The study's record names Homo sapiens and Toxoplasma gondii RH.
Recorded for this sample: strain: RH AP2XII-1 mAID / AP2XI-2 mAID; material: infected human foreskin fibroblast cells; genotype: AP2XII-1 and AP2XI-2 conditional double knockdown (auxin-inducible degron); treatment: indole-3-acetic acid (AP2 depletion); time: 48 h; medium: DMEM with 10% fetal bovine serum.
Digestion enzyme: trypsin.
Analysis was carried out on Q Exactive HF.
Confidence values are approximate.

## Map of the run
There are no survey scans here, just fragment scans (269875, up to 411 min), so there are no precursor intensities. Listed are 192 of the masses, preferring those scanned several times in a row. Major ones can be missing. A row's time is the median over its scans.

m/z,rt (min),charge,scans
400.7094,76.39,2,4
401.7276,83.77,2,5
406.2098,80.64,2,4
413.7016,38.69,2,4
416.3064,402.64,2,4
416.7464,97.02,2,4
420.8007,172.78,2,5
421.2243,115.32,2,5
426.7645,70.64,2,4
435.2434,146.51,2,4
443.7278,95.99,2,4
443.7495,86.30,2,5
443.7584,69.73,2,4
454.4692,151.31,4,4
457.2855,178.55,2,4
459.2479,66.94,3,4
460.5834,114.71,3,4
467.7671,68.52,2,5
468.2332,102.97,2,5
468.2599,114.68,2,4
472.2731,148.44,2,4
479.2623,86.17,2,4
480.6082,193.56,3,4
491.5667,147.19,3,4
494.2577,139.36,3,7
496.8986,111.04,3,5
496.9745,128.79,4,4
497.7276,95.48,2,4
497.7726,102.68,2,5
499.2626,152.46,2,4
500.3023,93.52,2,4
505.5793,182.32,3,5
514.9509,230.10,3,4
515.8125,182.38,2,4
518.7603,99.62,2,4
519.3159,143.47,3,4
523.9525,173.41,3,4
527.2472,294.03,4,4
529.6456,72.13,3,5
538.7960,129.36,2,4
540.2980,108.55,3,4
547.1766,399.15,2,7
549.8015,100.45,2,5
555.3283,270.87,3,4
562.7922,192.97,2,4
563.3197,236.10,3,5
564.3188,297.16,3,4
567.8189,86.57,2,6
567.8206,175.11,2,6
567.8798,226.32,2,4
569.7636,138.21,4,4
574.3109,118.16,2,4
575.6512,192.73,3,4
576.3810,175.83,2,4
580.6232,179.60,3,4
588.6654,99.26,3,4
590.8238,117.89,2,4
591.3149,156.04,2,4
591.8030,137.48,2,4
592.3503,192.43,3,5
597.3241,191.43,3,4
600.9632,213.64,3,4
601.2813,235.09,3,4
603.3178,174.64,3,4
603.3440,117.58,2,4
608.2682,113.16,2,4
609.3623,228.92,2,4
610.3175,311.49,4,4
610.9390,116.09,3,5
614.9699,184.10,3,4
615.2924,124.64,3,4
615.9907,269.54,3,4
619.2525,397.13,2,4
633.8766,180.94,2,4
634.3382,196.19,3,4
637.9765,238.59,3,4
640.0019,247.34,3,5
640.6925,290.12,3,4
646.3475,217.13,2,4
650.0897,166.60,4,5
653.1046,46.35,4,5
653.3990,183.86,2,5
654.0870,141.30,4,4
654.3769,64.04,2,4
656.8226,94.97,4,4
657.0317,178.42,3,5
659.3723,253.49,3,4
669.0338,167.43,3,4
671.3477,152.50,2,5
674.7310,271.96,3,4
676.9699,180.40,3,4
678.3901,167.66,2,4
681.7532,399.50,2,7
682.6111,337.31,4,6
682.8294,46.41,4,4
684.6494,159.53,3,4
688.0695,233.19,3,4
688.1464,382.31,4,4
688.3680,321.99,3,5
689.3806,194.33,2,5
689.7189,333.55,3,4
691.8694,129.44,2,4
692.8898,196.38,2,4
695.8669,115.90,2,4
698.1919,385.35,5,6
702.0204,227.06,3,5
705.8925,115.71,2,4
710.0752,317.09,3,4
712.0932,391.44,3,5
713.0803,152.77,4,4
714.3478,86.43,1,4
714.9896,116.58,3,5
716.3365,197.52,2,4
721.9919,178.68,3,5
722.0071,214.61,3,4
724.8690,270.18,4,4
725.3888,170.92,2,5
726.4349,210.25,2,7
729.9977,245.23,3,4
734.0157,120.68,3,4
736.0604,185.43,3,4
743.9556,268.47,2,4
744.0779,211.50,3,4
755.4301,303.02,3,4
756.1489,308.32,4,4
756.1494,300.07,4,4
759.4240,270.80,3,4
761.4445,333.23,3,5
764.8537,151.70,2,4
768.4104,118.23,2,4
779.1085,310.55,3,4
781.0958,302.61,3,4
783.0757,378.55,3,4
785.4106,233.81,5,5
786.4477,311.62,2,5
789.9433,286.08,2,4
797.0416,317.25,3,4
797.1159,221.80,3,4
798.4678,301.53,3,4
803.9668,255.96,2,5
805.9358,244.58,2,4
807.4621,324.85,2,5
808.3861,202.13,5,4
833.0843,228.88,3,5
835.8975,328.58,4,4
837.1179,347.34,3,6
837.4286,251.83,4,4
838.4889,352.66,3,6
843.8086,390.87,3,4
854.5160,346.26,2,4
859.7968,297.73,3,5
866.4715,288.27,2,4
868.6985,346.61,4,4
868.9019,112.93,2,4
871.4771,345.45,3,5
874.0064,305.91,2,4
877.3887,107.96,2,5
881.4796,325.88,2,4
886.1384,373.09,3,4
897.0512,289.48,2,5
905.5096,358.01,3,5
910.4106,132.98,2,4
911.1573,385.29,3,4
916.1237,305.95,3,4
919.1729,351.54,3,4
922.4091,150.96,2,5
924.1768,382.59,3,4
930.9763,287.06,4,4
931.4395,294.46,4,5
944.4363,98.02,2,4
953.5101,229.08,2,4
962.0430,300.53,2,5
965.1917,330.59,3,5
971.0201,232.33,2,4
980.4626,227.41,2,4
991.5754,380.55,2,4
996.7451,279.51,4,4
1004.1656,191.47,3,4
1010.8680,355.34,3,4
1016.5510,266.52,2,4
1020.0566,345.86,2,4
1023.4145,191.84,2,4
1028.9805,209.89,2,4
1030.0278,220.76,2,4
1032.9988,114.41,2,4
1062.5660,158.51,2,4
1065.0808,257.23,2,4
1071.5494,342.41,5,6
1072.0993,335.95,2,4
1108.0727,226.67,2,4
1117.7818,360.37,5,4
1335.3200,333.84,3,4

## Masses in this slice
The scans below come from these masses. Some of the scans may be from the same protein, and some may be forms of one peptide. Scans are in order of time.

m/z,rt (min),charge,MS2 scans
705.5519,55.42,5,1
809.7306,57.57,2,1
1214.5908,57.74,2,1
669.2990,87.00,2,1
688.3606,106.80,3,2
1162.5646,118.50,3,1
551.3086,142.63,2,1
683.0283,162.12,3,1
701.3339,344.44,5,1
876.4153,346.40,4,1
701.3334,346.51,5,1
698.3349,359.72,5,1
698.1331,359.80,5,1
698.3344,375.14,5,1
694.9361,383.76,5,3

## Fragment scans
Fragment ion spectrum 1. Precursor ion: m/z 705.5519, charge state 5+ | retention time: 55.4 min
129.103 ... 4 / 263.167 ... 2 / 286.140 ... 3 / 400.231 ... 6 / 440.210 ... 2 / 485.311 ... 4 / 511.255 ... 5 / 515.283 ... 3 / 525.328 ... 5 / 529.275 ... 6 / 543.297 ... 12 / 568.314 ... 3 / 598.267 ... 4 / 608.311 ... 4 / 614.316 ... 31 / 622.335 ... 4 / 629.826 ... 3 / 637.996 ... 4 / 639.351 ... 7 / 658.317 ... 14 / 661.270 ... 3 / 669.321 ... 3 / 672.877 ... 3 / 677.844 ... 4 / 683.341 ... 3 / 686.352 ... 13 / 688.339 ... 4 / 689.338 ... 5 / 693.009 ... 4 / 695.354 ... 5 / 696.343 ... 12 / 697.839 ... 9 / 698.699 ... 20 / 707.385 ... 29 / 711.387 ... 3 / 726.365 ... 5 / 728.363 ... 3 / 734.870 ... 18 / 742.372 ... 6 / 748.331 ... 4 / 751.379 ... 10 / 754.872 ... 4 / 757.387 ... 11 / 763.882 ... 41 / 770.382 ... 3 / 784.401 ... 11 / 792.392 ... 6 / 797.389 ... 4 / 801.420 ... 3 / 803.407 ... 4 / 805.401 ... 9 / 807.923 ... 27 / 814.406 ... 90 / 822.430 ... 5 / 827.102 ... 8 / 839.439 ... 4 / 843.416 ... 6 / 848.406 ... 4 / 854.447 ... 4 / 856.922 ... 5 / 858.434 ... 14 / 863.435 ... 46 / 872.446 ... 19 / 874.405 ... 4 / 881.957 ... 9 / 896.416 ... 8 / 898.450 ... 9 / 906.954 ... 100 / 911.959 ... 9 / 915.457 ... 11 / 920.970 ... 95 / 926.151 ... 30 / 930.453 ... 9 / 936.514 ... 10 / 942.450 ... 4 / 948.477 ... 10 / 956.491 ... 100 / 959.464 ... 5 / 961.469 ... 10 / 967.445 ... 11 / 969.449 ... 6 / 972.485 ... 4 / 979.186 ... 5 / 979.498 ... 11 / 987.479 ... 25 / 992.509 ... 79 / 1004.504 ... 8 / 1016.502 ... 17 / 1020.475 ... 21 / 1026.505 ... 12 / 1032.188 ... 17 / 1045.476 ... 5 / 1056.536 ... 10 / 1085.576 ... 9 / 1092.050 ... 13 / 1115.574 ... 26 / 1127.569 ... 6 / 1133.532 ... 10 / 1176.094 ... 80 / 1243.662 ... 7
Interpretation: VGSDAC[Carbamidomethyl]ASPTVKPAAAEAPELEEKKETVEEPQR
Certainty: 99%
Fragment annotation: a2 129.10; int(SPT) 286.14; y3 400.23; int(PAAAEA) 511.26; int(EEKK) 515.28; y4 529.28; y15³⁺ 614.32; y10²⁺ 622.34; y16³⁺ 638.00; y5 658.32; b7 661.27; b15-H2O²⁺ 697.84; int(PELEEK) 726.37; y19³⁺ 728.36; b16²⁺ 742.37; y12²⁺ 751.38; y6 757.39; y21³⁺ 784.40; y13²⁺ 807.92; y22³⁺ 827.10; y7 858.43; y14-H2O²⁺ 863.44; y14²⁺ 872.45; y15-H2O²⁺ 911.96; y15²⁺ 920.97; y25³⁺ 926.15; y16²⁺ 956.49; y8 987.48; y28³⁺ 1032.19; b11 1045.48; y18²⁺ 1056.54; y19²⁺ 1092.05; y9 1115.57; y20²⁺ 1127.57; y21²⁺ 1176.09; y10 1243.66

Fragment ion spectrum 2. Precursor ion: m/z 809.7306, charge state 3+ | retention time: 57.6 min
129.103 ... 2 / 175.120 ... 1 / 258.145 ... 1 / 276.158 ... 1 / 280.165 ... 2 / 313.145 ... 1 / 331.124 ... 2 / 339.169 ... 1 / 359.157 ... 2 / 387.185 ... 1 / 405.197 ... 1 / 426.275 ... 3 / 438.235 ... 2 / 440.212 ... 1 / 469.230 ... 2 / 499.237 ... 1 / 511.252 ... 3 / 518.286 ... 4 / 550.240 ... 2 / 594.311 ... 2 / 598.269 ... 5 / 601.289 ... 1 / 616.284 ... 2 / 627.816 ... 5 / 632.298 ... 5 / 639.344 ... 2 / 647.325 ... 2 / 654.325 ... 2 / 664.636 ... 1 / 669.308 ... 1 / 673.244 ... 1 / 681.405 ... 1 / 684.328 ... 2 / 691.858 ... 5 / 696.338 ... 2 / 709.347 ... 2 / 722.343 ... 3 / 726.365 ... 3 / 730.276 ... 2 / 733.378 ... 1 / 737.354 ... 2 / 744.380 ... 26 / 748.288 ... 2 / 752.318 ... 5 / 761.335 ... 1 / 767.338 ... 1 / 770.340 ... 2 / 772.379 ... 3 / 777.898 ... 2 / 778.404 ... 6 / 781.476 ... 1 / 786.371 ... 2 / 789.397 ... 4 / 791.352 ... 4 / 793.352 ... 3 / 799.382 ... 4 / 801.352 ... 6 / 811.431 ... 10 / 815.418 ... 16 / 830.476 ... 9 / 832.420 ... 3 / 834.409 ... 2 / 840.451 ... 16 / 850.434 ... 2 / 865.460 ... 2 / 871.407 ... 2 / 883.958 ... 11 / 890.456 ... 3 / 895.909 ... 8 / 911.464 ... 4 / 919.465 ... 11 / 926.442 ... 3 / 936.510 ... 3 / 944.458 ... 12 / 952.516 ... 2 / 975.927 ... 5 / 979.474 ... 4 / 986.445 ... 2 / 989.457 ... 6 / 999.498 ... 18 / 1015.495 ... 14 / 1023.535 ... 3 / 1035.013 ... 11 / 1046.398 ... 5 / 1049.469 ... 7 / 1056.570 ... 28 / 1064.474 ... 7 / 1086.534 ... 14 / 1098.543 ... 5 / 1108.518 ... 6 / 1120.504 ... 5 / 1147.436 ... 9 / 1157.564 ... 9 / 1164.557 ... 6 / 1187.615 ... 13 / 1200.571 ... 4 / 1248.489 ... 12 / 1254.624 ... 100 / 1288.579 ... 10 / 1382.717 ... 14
Interpretation: VGSDAC[Carbamidomethyl]ASPTVKPAAAEAPELEEK
Certainty: 99%
Fragment annotation: a2 129.10; y2-H2O 258.15; y2 276.16; int(GSDA) 331.12; b4 359.16; y3-H2O 387.19; y3 405.20; int(PTVK) 426.28; int(PAAAE) 440.21; int(PELE) 469.23; y9-H2O²⁺ 499.24; int(PAAAEA) 511.25; y4 518.29; int(PELEE) 598.27; y12²⁺ 627.82; y5 647.33; y13²⁺ 691.86; y6-H2O 726.37; b8-H2O 730.28; y6 744.38; b8 748.29; y7 815.42; y16²⁺ 840.45; y17²⁺ 883.96; y8-H2O 926.44; y8 944.46; y19²⁺ 999.50; y9 1015.50; y20²⁺ 1035.01; y10 1086.53; y11 1157.56; y23²⁺ 1164.56; y12 1254.62; y13 1382.72

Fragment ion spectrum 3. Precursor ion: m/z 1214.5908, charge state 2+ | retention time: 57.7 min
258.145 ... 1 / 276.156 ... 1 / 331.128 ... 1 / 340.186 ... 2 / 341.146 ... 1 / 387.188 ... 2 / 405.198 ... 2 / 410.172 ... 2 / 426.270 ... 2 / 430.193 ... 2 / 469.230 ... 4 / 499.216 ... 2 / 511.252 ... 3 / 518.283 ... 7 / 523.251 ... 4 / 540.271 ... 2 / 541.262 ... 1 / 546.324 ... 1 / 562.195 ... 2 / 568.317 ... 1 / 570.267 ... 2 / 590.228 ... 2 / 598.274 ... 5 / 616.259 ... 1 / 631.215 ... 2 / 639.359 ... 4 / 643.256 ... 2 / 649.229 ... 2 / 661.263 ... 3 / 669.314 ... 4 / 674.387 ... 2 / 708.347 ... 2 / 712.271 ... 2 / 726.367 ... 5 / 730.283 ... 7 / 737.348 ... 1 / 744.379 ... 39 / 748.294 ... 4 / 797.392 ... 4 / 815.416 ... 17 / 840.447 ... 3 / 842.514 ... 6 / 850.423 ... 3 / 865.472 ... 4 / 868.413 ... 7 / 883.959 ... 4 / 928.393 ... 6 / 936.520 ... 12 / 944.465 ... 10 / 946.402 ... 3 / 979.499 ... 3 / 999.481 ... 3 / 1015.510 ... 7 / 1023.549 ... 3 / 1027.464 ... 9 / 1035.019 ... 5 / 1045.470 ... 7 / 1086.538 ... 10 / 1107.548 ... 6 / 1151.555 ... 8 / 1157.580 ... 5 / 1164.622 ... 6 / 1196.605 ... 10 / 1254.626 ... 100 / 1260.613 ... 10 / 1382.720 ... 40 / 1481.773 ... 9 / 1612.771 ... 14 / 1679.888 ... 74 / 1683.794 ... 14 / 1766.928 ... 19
Interpretation: VGSDAC[Carbamidomethyl]ASPTVKPAAAEAPELEEK with an M+1 precursor
Certainty: 99%
Fragment annotation: y2-H2O 258.15; y2 276.16; int(GSDA) 331.13; int(PEL) 340.19; b4-H2O 341.15; y3-H2O 387.19; y3 405.20; int(PTVK) 426.27; b5 430.19; int(PELE) 469.23; int(PAAAEA) 511.25; y4 518.28; b6 590.23; int(PELEE) 598.27; b7-H2O 643.26; b7 661.26; y6-H2O 726.37; b8-H2O 730.28; y6 744.38; b8 748.29; y7 815.42; y16²⁺ 840.45; y17²⁺ 883.96; b10-H2O 928.39; y8 944.47; b10 946.40; y9 1015.51; b11-H2O 1027.46; y20²⁺ 1035.02; b11 1045.47; y10 1086.54; y11 1157.58; y12 1254.63; y13 1382.72; y14 1481.77; b17 1612.77; y16 1679.89; b18 1683.79; y17 1766.93

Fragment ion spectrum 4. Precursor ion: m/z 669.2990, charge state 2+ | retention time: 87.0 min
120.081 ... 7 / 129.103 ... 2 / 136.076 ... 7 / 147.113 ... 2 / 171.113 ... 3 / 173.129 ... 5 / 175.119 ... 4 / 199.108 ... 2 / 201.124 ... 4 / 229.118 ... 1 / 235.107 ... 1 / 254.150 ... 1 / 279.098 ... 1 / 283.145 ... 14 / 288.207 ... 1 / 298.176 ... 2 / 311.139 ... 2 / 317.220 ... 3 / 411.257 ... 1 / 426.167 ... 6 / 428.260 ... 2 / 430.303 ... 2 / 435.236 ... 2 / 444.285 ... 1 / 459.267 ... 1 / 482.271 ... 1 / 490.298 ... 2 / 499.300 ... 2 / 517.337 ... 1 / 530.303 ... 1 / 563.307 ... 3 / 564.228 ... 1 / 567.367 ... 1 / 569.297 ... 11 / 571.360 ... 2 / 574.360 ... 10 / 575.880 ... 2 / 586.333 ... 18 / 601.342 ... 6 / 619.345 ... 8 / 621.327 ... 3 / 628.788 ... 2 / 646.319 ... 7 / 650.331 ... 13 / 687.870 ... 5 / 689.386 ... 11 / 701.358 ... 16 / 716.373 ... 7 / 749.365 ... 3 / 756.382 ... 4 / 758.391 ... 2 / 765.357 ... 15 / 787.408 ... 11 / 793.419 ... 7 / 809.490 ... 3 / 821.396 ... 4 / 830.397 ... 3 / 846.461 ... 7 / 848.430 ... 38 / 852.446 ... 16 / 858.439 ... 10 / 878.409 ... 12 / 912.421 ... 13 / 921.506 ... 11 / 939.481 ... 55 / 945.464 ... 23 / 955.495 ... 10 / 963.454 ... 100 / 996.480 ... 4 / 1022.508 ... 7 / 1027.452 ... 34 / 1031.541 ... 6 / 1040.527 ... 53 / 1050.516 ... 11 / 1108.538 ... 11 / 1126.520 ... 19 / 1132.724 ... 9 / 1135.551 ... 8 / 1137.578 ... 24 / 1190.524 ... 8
Interpretation: FYDFDSQM[Oxidation]IR
Certainty: 99%
Fragment annotation: immonium F 120.08; immonium Y 136.08; y1 175.12; a2 283.15; y2 288.21; b2 311.14; b3 426.17; y3 435.24; y4-CH4SO 499.30; y4 563.31; y5-CH4SO 586.33; y5 650.33; y6-CH4SO 701.36; y6 765.36; y7-CH4SO 848.43; y7 912.42; y8-CH4SO 963.45; y8 1027.45; y9-CH4SO 1126.52; y9 1190.52
Probably co-isolated: SLPTSYDGSIGLK, 2+, precursor 669.35. Ions: y1 147.11; b2 201.12; b3 298.18; y3 317.22; y4 430.30; y5 517.34; y6 574.36; y7 689.39; y8 852.45; y9 939.48; y10 1040.53; y11 1137.58

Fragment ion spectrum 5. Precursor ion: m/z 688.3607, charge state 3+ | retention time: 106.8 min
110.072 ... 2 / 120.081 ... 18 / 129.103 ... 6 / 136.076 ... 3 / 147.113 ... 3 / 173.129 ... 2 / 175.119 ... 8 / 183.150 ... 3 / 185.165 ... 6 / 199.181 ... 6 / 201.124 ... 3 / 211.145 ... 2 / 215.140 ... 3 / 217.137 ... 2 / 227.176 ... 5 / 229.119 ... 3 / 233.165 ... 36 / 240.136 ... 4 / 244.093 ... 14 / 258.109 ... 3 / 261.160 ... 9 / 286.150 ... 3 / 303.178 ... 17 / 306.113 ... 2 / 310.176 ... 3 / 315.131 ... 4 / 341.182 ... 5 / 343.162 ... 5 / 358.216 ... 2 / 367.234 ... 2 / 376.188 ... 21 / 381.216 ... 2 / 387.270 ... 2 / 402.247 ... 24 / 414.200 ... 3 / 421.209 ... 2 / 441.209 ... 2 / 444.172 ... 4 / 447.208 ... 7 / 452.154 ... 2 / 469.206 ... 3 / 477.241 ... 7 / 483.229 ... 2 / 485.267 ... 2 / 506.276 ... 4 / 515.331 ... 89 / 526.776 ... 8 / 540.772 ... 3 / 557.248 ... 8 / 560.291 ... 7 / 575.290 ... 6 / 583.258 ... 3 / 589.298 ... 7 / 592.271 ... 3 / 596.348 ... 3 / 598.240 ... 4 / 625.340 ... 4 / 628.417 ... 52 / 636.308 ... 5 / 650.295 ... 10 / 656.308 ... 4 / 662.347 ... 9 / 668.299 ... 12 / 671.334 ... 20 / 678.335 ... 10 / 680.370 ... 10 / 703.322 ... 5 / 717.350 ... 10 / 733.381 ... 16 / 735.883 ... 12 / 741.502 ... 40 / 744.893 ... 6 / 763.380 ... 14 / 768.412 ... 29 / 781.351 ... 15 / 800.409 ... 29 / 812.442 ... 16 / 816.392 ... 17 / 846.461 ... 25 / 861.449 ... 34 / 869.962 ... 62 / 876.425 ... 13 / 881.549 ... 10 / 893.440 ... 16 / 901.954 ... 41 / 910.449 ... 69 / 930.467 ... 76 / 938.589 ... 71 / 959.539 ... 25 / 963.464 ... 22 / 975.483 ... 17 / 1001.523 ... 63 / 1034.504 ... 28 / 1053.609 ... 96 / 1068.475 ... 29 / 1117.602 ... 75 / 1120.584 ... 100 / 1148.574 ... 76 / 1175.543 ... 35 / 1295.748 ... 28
Interpretation: FIDAQENKDGGM[Oxidation]LILVAGR
Certainty: 99%
Fragment annotation: immonium F 120.08; y1 175.12; a2 233.17; b2 261.16; y3-NH3 286.15; y3 303.18; int(DAQ) 315.13; b3 376.19; y4 402.25; int(DAQE) 444.17; y5 515.33; b5 575.29; y6 628.42; y13²⁺ 680.37; y14-H2O²⁺ 735.88; y7 741.50; y14²⁺ 744.89; y15-NH3²⁺ 800.41; y17-CH4SO²⁺ 869.96; y17-NH3²⁺ 893.44; y17²⁺ 901.95; y11-CH4SO 1053.61; y11 1117.60; b11 1175.54; y13-CH4SO 1295.75
Probably co-isolated: DQVAFLQQYGHA, 2+, precursor 688.84. Ions: b2 244.09; b3 343.16; b4 414.20; y6 703.32; b8 930.47; y8 963.46; y9 1034.50

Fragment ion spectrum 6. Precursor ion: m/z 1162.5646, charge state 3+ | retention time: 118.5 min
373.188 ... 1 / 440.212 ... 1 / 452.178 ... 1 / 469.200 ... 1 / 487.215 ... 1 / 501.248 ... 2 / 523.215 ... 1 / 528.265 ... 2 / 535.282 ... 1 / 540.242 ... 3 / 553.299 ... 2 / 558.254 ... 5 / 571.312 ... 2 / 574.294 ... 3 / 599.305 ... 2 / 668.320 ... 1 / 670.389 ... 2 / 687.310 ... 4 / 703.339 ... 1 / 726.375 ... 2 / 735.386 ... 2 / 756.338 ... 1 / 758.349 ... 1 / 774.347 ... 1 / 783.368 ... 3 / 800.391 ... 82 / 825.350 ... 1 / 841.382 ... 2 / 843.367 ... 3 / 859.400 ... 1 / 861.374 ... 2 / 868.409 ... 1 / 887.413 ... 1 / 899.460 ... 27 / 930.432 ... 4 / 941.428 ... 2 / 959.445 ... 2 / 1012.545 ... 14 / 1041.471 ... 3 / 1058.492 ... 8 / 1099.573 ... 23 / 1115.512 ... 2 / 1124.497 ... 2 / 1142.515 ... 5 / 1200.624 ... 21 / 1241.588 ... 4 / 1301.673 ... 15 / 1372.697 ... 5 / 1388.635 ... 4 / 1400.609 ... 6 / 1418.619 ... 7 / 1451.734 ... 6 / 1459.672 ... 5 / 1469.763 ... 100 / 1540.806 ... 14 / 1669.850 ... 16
Interpretation: ATAQDAPFQQGESSPTTVEAPATTSLVPEQSSPR
Certainty: 99%
Fragment annotation: int(PFQ) 373.19; b5-H2O 469.20; b5 487.22; int(PFQQ) 501.25; int(PTTVE) 528.27; b6-H2O 540.24; b6 558.25; int(PATTSL) 571.31; y5 574.29; int(PTTVEA) 599.31; int(PFQQGE) 687.31; y6 703.34; y14-H2O²⁺ 726.38; y14²⁺ 735.39; y7-NH3 783.37; y7 800.39; y8 899.46; b9 930.43; y9 1012.55; b10-NH3 1041.47; b10 1058.49; y10 1099.57; b11 1115.51; y11 1200.62; y12 1301.67; y13 1372.70; b14-H2O 1400.61; b14 1418.62; y14 1469.76; y15 1540.81; y16 1669.85

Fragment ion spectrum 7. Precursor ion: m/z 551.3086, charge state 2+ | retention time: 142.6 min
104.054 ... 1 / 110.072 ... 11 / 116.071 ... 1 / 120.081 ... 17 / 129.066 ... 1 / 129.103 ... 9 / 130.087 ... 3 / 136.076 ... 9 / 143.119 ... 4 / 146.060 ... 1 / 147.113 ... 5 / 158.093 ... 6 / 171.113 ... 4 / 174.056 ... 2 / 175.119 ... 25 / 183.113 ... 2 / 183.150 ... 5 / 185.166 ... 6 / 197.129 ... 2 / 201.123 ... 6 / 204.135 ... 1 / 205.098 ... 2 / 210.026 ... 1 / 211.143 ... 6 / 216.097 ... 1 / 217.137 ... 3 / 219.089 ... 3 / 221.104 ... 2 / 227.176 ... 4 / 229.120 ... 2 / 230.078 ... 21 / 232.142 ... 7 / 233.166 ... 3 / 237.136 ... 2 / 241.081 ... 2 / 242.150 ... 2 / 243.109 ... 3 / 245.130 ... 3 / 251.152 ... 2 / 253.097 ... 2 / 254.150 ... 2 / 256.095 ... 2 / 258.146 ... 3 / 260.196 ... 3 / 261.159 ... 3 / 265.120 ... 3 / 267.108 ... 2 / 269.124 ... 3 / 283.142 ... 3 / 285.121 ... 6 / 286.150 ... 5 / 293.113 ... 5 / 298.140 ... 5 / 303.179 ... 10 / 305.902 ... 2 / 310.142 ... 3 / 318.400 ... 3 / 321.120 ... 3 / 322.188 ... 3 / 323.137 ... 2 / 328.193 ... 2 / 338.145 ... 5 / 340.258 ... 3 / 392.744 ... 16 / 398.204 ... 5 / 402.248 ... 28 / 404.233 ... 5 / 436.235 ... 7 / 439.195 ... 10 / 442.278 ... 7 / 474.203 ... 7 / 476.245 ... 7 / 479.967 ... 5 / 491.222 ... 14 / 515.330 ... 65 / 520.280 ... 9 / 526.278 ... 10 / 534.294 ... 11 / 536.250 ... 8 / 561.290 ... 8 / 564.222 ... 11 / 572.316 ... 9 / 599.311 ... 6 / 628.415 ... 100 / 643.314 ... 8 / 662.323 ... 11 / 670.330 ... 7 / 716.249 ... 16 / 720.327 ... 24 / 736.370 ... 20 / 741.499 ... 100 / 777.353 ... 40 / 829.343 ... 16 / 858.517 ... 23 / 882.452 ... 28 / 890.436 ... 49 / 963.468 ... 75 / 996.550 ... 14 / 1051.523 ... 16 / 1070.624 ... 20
Relative to scan 5, the neutral mass is about 961.46 Da lighter. The peaks in common include that scan's y1, y3, y4, y5, y6 and y7.
Interpretation: DGGMLILVAGR
Certainty: 99%
Fragment annotation: immonium M 104.05; y1-NH3 158.09; y1 175.12; b3 230.08; y2 232.14; y3-NH3 286.15; y3 303.18; int(LIL) 340.26; y4 402.25; b5 474.20; y5 515.33; y6 628.42; y7 741.50

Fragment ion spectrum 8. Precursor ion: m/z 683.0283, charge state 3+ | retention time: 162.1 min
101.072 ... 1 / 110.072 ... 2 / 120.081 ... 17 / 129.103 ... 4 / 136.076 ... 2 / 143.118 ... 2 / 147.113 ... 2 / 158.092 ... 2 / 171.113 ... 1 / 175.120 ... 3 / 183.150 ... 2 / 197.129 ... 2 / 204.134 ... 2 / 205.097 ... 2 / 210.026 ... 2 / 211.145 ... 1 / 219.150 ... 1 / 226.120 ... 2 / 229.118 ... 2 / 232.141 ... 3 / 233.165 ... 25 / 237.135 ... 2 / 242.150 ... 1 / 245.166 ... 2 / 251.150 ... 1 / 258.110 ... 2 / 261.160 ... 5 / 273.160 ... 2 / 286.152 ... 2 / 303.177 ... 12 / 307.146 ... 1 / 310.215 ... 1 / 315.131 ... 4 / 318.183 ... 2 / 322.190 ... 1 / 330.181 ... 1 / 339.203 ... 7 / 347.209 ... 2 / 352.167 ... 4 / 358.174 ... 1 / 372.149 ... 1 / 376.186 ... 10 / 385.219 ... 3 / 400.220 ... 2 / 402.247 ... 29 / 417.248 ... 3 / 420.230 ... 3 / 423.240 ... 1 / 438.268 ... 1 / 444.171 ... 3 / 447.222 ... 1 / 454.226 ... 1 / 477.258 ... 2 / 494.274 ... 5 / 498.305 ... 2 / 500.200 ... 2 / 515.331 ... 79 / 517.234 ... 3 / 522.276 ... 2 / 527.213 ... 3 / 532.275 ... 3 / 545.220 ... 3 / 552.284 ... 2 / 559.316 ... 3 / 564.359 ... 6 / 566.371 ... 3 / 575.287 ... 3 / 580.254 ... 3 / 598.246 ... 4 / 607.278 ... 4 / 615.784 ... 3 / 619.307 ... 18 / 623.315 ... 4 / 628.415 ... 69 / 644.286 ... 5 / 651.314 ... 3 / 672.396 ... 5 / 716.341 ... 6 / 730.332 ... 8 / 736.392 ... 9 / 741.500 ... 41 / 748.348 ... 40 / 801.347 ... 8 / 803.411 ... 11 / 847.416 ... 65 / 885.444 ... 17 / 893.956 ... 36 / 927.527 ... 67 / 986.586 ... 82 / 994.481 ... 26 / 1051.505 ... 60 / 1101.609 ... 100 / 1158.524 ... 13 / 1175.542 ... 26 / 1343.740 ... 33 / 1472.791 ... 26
Relative to scan 5, this peptide measures about 16.00 Da lighter. The peaks in common include that scan's b5, b11, y1, y3, y4, y5, y6 and y7. Shifted by that mass, divided by the ion's charge: that scan's y11 to 1101.61, y17²⁺ to 893.96.
Interpretation: FIDAQENKDGGMLILVAGR
Certainty: 99%
Fragment annotation: immonium Q 101.07; immonium F 120.08; int(VA-CO) 143.12; y1-NH3 158.09; int(VA) 171.11; y1 175.12; int(ID) 229.12; y2 232.14; a2 233.17; int(QE) 258.11; b2 261.16; y3-NH3 286.15; y3 303.18; int(DAQ) 315.13; b3-H2O 358.17; int(QEN) 372.15; b3 376.19; y4-NH3 385.22; y4 402.25; int(DAQE) 444.17; b4 447.22; y5-NH3 498.31; y5 515.33; b5 575.29; y6 628.42; y7 741.50; b7-NH3 801.35; y17-NH3²⁺ 885.44; y17²⁺ 893.96; y10 986.59; y11 1101.61; b11-NH3 1158.52; b11 1175.54; y13 1343.74; y14 1472.79

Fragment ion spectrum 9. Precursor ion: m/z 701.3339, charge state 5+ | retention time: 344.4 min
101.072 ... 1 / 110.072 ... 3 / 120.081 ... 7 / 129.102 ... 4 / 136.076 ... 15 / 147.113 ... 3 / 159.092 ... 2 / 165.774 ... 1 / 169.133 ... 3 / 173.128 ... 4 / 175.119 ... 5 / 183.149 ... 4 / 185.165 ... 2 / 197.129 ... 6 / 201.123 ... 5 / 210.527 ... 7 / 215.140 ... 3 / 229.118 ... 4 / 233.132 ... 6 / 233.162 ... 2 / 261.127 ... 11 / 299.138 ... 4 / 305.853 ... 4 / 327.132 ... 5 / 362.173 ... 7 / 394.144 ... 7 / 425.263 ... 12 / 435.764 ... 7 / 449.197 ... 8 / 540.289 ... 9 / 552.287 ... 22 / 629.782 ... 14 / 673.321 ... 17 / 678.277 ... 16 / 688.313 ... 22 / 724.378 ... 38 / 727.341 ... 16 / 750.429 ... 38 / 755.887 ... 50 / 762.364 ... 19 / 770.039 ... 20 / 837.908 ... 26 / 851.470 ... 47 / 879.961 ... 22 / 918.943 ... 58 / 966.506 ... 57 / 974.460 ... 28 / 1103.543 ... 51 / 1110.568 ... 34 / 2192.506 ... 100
Interpretation: M[Oxidation]LTPM[Oxidation]EVAHSFVYQYYYMLHDTPLDLHR
Certainty: 90%
Fragment annotation: immonium Q 101.07; immonium H 110.07; immonium F 120.08; immonium Y 136.08; y1 175.12; b2-CH4SO 197.13; int(EV-CO) 201.12; int(LT) 215.14; int(EV) 229.12; a2 233.13; b2 261.13; int(YY-CO) 299.14; int(YY) 327.13; b3 362.17; y3 425.26; y4 540.29; y9²⁺ 552.29; b11-H2O²⁺ 629.78; b12²⁺ 688.31; y6 750.43; y12²⁺ 755.89; y7 851.47; y14²⁺ 918.94; y8 966.51; y15-NH3²⁺ 974.46; y9 1103.54

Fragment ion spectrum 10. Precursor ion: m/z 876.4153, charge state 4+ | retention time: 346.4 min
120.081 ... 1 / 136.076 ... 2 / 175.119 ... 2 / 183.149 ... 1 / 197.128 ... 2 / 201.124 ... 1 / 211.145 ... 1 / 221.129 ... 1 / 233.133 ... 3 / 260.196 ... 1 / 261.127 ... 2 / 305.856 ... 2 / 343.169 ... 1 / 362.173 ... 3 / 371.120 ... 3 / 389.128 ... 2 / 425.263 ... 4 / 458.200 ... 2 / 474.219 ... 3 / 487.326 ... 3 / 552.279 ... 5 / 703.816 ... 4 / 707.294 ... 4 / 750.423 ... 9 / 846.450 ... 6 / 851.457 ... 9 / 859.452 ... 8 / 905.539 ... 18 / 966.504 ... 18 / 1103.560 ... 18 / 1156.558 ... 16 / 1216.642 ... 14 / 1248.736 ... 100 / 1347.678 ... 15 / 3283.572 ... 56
Same neutral mass as scan 9, in a different charge state, but 2 min later. The peaks in common include that scan's b2, b3, y1, y3, y6, y8, y9 and y9²⁺.
Interpretation: M[Oxidation]LTPM[Oxidation]EVAHSFVYQYYYMLHDTPLDLHR
Certainty: 85%
Other candidates: anything else (15%)
Fragment annotation: immonium F 120.08; immonium Y 136.08; y1 175.12; b2-CH4SO 197.13; a2 233.13; b2 261.13; b3 362.17; y3 425.26; y9²⁺ 552.28; y6 750.42; y8 966.50; y9 1103.56; y10 1216.64; y11 1347.68
Probably co-isolated: EGSDLPFVSLAFLGGLK, 2+, precursor 875.48. Ions: y2 260.20; b4 389.13; y5 487.33; y9 905.54; y12 1248.74

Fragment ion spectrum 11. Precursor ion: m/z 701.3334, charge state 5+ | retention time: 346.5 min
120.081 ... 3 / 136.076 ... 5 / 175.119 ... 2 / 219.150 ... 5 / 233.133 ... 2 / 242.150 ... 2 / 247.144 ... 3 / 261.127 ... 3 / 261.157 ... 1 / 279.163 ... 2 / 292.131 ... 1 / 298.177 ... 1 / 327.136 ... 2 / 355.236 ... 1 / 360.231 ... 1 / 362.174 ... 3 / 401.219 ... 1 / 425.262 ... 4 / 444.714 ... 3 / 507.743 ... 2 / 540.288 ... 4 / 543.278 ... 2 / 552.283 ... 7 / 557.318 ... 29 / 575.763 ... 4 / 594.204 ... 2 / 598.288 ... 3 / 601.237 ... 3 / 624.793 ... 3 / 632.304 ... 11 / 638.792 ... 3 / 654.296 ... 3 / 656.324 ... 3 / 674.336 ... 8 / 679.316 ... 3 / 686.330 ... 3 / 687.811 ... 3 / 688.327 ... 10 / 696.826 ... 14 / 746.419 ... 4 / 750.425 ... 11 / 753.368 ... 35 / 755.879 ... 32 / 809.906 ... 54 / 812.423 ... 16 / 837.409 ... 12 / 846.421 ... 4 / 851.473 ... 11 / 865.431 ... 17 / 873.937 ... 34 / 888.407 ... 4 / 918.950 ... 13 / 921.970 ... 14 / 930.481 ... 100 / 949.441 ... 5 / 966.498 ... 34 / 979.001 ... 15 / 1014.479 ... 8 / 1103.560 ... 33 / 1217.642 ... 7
The same neutral mass as scan 10, in a different charge state and at about the same time. The peaks in common include that scan's b2, b3, y1, y3, y6, y8, y9 and y9²⁺.
Interpretation: M[Oxidation]LTPM[Oxidation]EVAHSFVYQYYYMLHDTPLDLHR
Certainty: 99%
Fragment annotation: immonium F 120.08; immonium Y 136.08; y1 175.12; a2 233.13; b2 261.13; b3-CH4SO 298.18; b3 362.17; y3 425.26; y4 540.29; y9-H2O²⁺ 543.28; y9²⁺ 552.28; b11²⁺ 638.79; b12-H2O²⁺ 679.32; b12²⁺ 688.33; y6 750.43; y12²⁺ 755.88; y13²⁺ 837.41; y7 851.47; y8 966.50; y9 1103.56

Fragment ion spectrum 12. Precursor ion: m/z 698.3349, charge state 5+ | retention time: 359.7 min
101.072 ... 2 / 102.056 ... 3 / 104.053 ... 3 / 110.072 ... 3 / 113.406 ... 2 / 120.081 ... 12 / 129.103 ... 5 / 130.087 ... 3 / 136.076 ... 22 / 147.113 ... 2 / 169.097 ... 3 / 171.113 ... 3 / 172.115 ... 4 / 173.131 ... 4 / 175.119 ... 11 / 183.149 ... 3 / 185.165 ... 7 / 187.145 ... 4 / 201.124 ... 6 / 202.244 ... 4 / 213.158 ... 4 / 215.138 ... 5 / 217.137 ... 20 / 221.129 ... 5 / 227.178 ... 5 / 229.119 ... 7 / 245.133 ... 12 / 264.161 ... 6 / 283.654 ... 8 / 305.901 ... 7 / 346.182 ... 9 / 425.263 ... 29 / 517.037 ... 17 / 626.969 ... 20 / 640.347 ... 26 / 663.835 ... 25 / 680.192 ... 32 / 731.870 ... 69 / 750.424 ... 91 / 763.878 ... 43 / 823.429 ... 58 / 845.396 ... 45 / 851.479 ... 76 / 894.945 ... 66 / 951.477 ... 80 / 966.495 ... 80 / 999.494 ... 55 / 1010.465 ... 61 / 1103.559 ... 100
Interpretation: MLTPMEVAHSFVYQYYYM[Oxidation]LHDTPLDLHR with an M+1 precursor
Certainty: 90%
Fragment annotation: immonium Q 101.07; immonium E 102.06; immonium M 104.05; immonium H 110.07; immonium F 120.08; immonium Y 136.08; int(VA) 171.11; y1 175.12; int(LT-CO) 187.15; int(EV-CO) 201.12; int(LT) 215.14; a2 217.14; int(EV) 229.12; b2 245.13; b3 346.18; y3 425.26; y6 750.42; y12²⁺ 763.88; y13²⁺ 845.40; y7 851.48; y8 966.50; b9 1010.47; y9 1103.56

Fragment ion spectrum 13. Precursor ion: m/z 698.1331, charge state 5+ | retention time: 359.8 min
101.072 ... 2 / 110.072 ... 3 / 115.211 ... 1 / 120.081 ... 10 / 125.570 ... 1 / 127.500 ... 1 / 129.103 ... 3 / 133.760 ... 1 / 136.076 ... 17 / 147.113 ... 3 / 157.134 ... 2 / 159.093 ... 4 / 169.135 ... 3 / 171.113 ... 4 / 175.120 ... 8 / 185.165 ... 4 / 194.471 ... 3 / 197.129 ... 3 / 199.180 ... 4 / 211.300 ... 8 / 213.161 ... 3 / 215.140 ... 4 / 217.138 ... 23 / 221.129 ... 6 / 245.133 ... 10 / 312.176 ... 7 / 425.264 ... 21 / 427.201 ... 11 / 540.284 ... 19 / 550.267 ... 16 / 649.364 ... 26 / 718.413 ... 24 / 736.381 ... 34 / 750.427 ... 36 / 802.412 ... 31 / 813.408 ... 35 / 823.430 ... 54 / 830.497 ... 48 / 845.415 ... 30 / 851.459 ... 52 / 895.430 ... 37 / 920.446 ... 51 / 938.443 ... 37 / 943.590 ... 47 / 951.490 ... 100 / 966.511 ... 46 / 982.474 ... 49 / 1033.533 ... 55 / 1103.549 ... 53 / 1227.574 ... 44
Relative to scan 11, this peptide measures about 16.00 Da lighter. Shared peaks include that scan's y1, y3, y4, y6, y7, y8 and y9. Moved by the same mass: scan 11's b2 to 245.13.
Interpretation: MLTPMEVAHSFVYQYYYM[Oxidation]LHDTPLDLHR
Certainty: 80%
Other candidates: MLTPM[Oxidation]EVAHSFVYQYYYMLHDTPLDLHR (10%)
Fragment annotation (first sequence): immonium Q 101.07; immonium H 110.07; immonium F 120.08; immonium Y 136.08; y1 175.12; a2 217.14; b2 245.13; y2 312.18; y3 425.26; y4 540.28; y6 750.43; y13-CH4SO²⁺ 813.41; y13²⁺ 845.42; y7 851.46; y8 966.51; y15-NH3²⁺ 982.47; y9 1103.55
Probably co-isolated: YKGESVQGALILAELLSAVK, 3+, precursor 697.07. Ions: y1 147.11; y8 830.50; b9 920.45; y9 943.59; b10 1033.53

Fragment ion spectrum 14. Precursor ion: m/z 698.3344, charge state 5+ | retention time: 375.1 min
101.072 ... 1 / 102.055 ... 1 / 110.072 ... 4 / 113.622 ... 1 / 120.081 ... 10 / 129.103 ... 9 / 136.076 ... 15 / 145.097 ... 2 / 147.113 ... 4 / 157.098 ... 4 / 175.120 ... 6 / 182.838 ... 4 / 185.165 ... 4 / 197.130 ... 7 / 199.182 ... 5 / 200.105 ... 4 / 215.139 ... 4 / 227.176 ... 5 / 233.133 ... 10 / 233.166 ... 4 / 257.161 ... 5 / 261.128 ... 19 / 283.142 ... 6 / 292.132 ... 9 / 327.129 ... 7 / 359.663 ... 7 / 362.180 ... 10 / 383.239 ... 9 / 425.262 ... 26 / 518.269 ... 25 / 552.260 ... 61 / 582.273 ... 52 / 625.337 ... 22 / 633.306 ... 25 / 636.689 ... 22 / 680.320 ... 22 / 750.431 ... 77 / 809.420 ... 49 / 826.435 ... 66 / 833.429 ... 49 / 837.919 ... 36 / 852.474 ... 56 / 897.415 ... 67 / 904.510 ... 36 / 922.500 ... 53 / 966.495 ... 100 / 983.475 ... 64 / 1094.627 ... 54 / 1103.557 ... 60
Interpretation: M[Oxidation]LTPMEVAHSFVYQYYYMLHDTPLDLHR with an M+1 precursor
Certainty: 75%
Other candidates: M[Oxidation]LTPMEVAHSFVYQ[Deamidated]YYYMLHDTPLDLHR (10%); anything else (15%)
Fragment annotation (first sequence): immonium Q 101.07; immonium E 102.06; immonium H 110.07; immonium F 120.08; immonium Y 136.08; y1 175.12; b2-CH4SO 197.13; a2 233.13; b2 261.13; b3 362.18; y3 425.26; b12²⁺ 680.32; y6 750.43; y8 966.50; y9 1103.56

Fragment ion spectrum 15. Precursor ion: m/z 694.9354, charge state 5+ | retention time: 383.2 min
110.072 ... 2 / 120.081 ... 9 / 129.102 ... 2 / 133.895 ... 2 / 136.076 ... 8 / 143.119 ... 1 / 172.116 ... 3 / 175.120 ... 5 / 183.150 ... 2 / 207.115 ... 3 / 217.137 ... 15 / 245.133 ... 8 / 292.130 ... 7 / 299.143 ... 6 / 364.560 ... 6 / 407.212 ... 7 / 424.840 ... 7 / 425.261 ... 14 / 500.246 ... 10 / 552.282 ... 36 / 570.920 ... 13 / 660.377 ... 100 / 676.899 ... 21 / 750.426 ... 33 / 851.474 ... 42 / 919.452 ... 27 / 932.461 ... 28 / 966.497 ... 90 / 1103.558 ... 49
Compared with scan 11, the neutral mass is about 31.99 Da lighter. Shared peaks include scan 11's y1, y3, y6, y7, y8, y9 and y9²⁺.
Interpretation: MLTPMEVAHSFVYQYYYMLHDTPLDLHR
Certainty: 90%
Fragment annotation: immonium H 110.07; immonium F 120.08; immonium Y 136.08; y1 175.12; a2 217.14; b2 245.13; int(YQ) 292.13; y3 425.26; y9²⁺ 552.28; y6 750.43; y7 851.47; y8 966.50; y9 1103.56

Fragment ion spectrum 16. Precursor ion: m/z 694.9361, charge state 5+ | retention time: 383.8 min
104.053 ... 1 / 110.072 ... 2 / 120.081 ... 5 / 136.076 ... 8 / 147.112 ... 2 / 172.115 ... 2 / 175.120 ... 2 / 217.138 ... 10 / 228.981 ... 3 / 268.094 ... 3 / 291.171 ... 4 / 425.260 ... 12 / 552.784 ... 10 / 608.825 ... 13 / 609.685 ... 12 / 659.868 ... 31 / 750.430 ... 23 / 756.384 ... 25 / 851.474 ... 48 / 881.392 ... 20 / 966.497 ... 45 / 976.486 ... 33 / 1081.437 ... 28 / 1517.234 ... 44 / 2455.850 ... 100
The same precursor as scan 15. Shared peaks include that scan's y1, y3, y6, y7 and y8.
Interpretation: MLTPMEVAHSFVYQYYYMLHDTPLDLHR
Certainty: 60%
Other candidates: anything else (40%)
Fragment annotation: immonium M 104.05; immonium H 110.07; immonium F 120.08; immonium Y 136.08; y1 175.12; a2 217.14; y3 425.26; y10²⁺ 608.83; y6 750.43; y7 851.47; y8 966.50

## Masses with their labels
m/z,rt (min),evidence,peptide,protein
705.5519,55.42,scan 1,VGSDAC[Carbamidomethyl]ASPTVKPAAAEAPELEEKKETVEEPQR,Nuclear transport factor 2 (Ntf2) domain-containing protein (B9PP21)
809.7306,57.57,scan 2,VGSDAC[Carbamidomethyl]ASPTVKPAAAEAPELEEK,Nuclear transport factor 2 (Ntf2) domain-containing protein (B9PP21)
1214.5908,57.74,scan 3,VGSDAC[Carbamidomethyl]ASPTVKPAAAEAPELEEK with an M+1 precursor,Nuclear transport factor 2 (Ntf2) domain-containing protein (B9PP21)
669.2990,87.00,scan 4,FYDFDSQM[Oxidation]IR,Nuclear transport factor 2 (Ntf2) domain-containing protein (B9PP21)
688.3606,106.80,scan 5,FIDAQENKDGGM[Oxidation]LILVAGR,Nuclear transport factor 2 (Ntf2) domain-containing protein (B9PP21)
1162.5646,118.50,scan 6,ATAQDAPFQQGESSPTTVEAPATTSLVPEQSSPR,Nuclear transport factor 2 (Ntf2) domain-containing protein (B9PP21)
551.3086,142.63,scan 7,DGGMLILVAGR,Nuclear transport factor 2 (Ntf2) domain-containing protein (B9PP21)
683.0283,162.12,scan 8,FIDAQENKDGGMLILVAGR,Nuclear transport factor 2 (Ntf2) domain-containing protein (B9PP21)
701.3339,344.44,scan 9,M[Oxidation]LTPM[Oxidation]EVAHSFVYQYYYMLHDTPLDLHR,Nuclear transport factor 2 (Ntf2) domain-containing protein (B9PP21)
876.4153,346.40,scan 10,M[Oxidation]LTPM[Oxidation]EVAHSFVYQYYYMLHDTPLDLHR,Nuclear transport factor 2 (Ntf2) domain-containing protein (B9PP21)
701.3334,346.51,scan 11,M[Oxidation]LTPM[Oxidation]EVAHSFVYQYYYMLHDTPLDLHR,Nuclear transport factor 2 (Ntf2) domain-containing protein (B9PP21)
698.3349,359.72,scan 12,MLTPMEVAHSFVYQYYYM[Oxidation]LHDTPLDLHR with an M+1 precursor,Nuclear transport factor 2 (Ntf2) domain-containing protein (B9PP21)
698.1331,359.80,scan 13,MLTPMEVAHSFVYQYYYM[Oxidation]LHDTPLDLHR (site uncertain),Nuclear transport factor 2 (Ntf2) domain-containing protein (B9PP21)
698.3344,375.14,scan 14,M[Oxidation]LTPMEVAHSFVYQYYYMLHDTPLDLHR with an M+1 precursor (uncertain),Nuclear transport factor 2 (Ntf2) domain-containing protein (B9PP21)
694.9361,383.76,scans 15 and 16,MLTPMEVAHSFVYQYYYMLHDTPLDLHR,Nuclear transport factor 2 (Ntf2) domain-containing protein (B9PP21)

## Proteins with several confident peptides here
- Scans 1, 2, 3, 4, 5, 6, 7, 8, 9, 10, 11, 12, 13, 14 and 15: 7 peptides of Nuclear transport factor 2 (Ntf2) domain-containing protein (BN1205_103690, B9PP21, Toxoplasma gondii). These scans cover residues 185-222, 266-284, 348-381 and 403-435 of its 797 residues. Scan 16 may belong here too.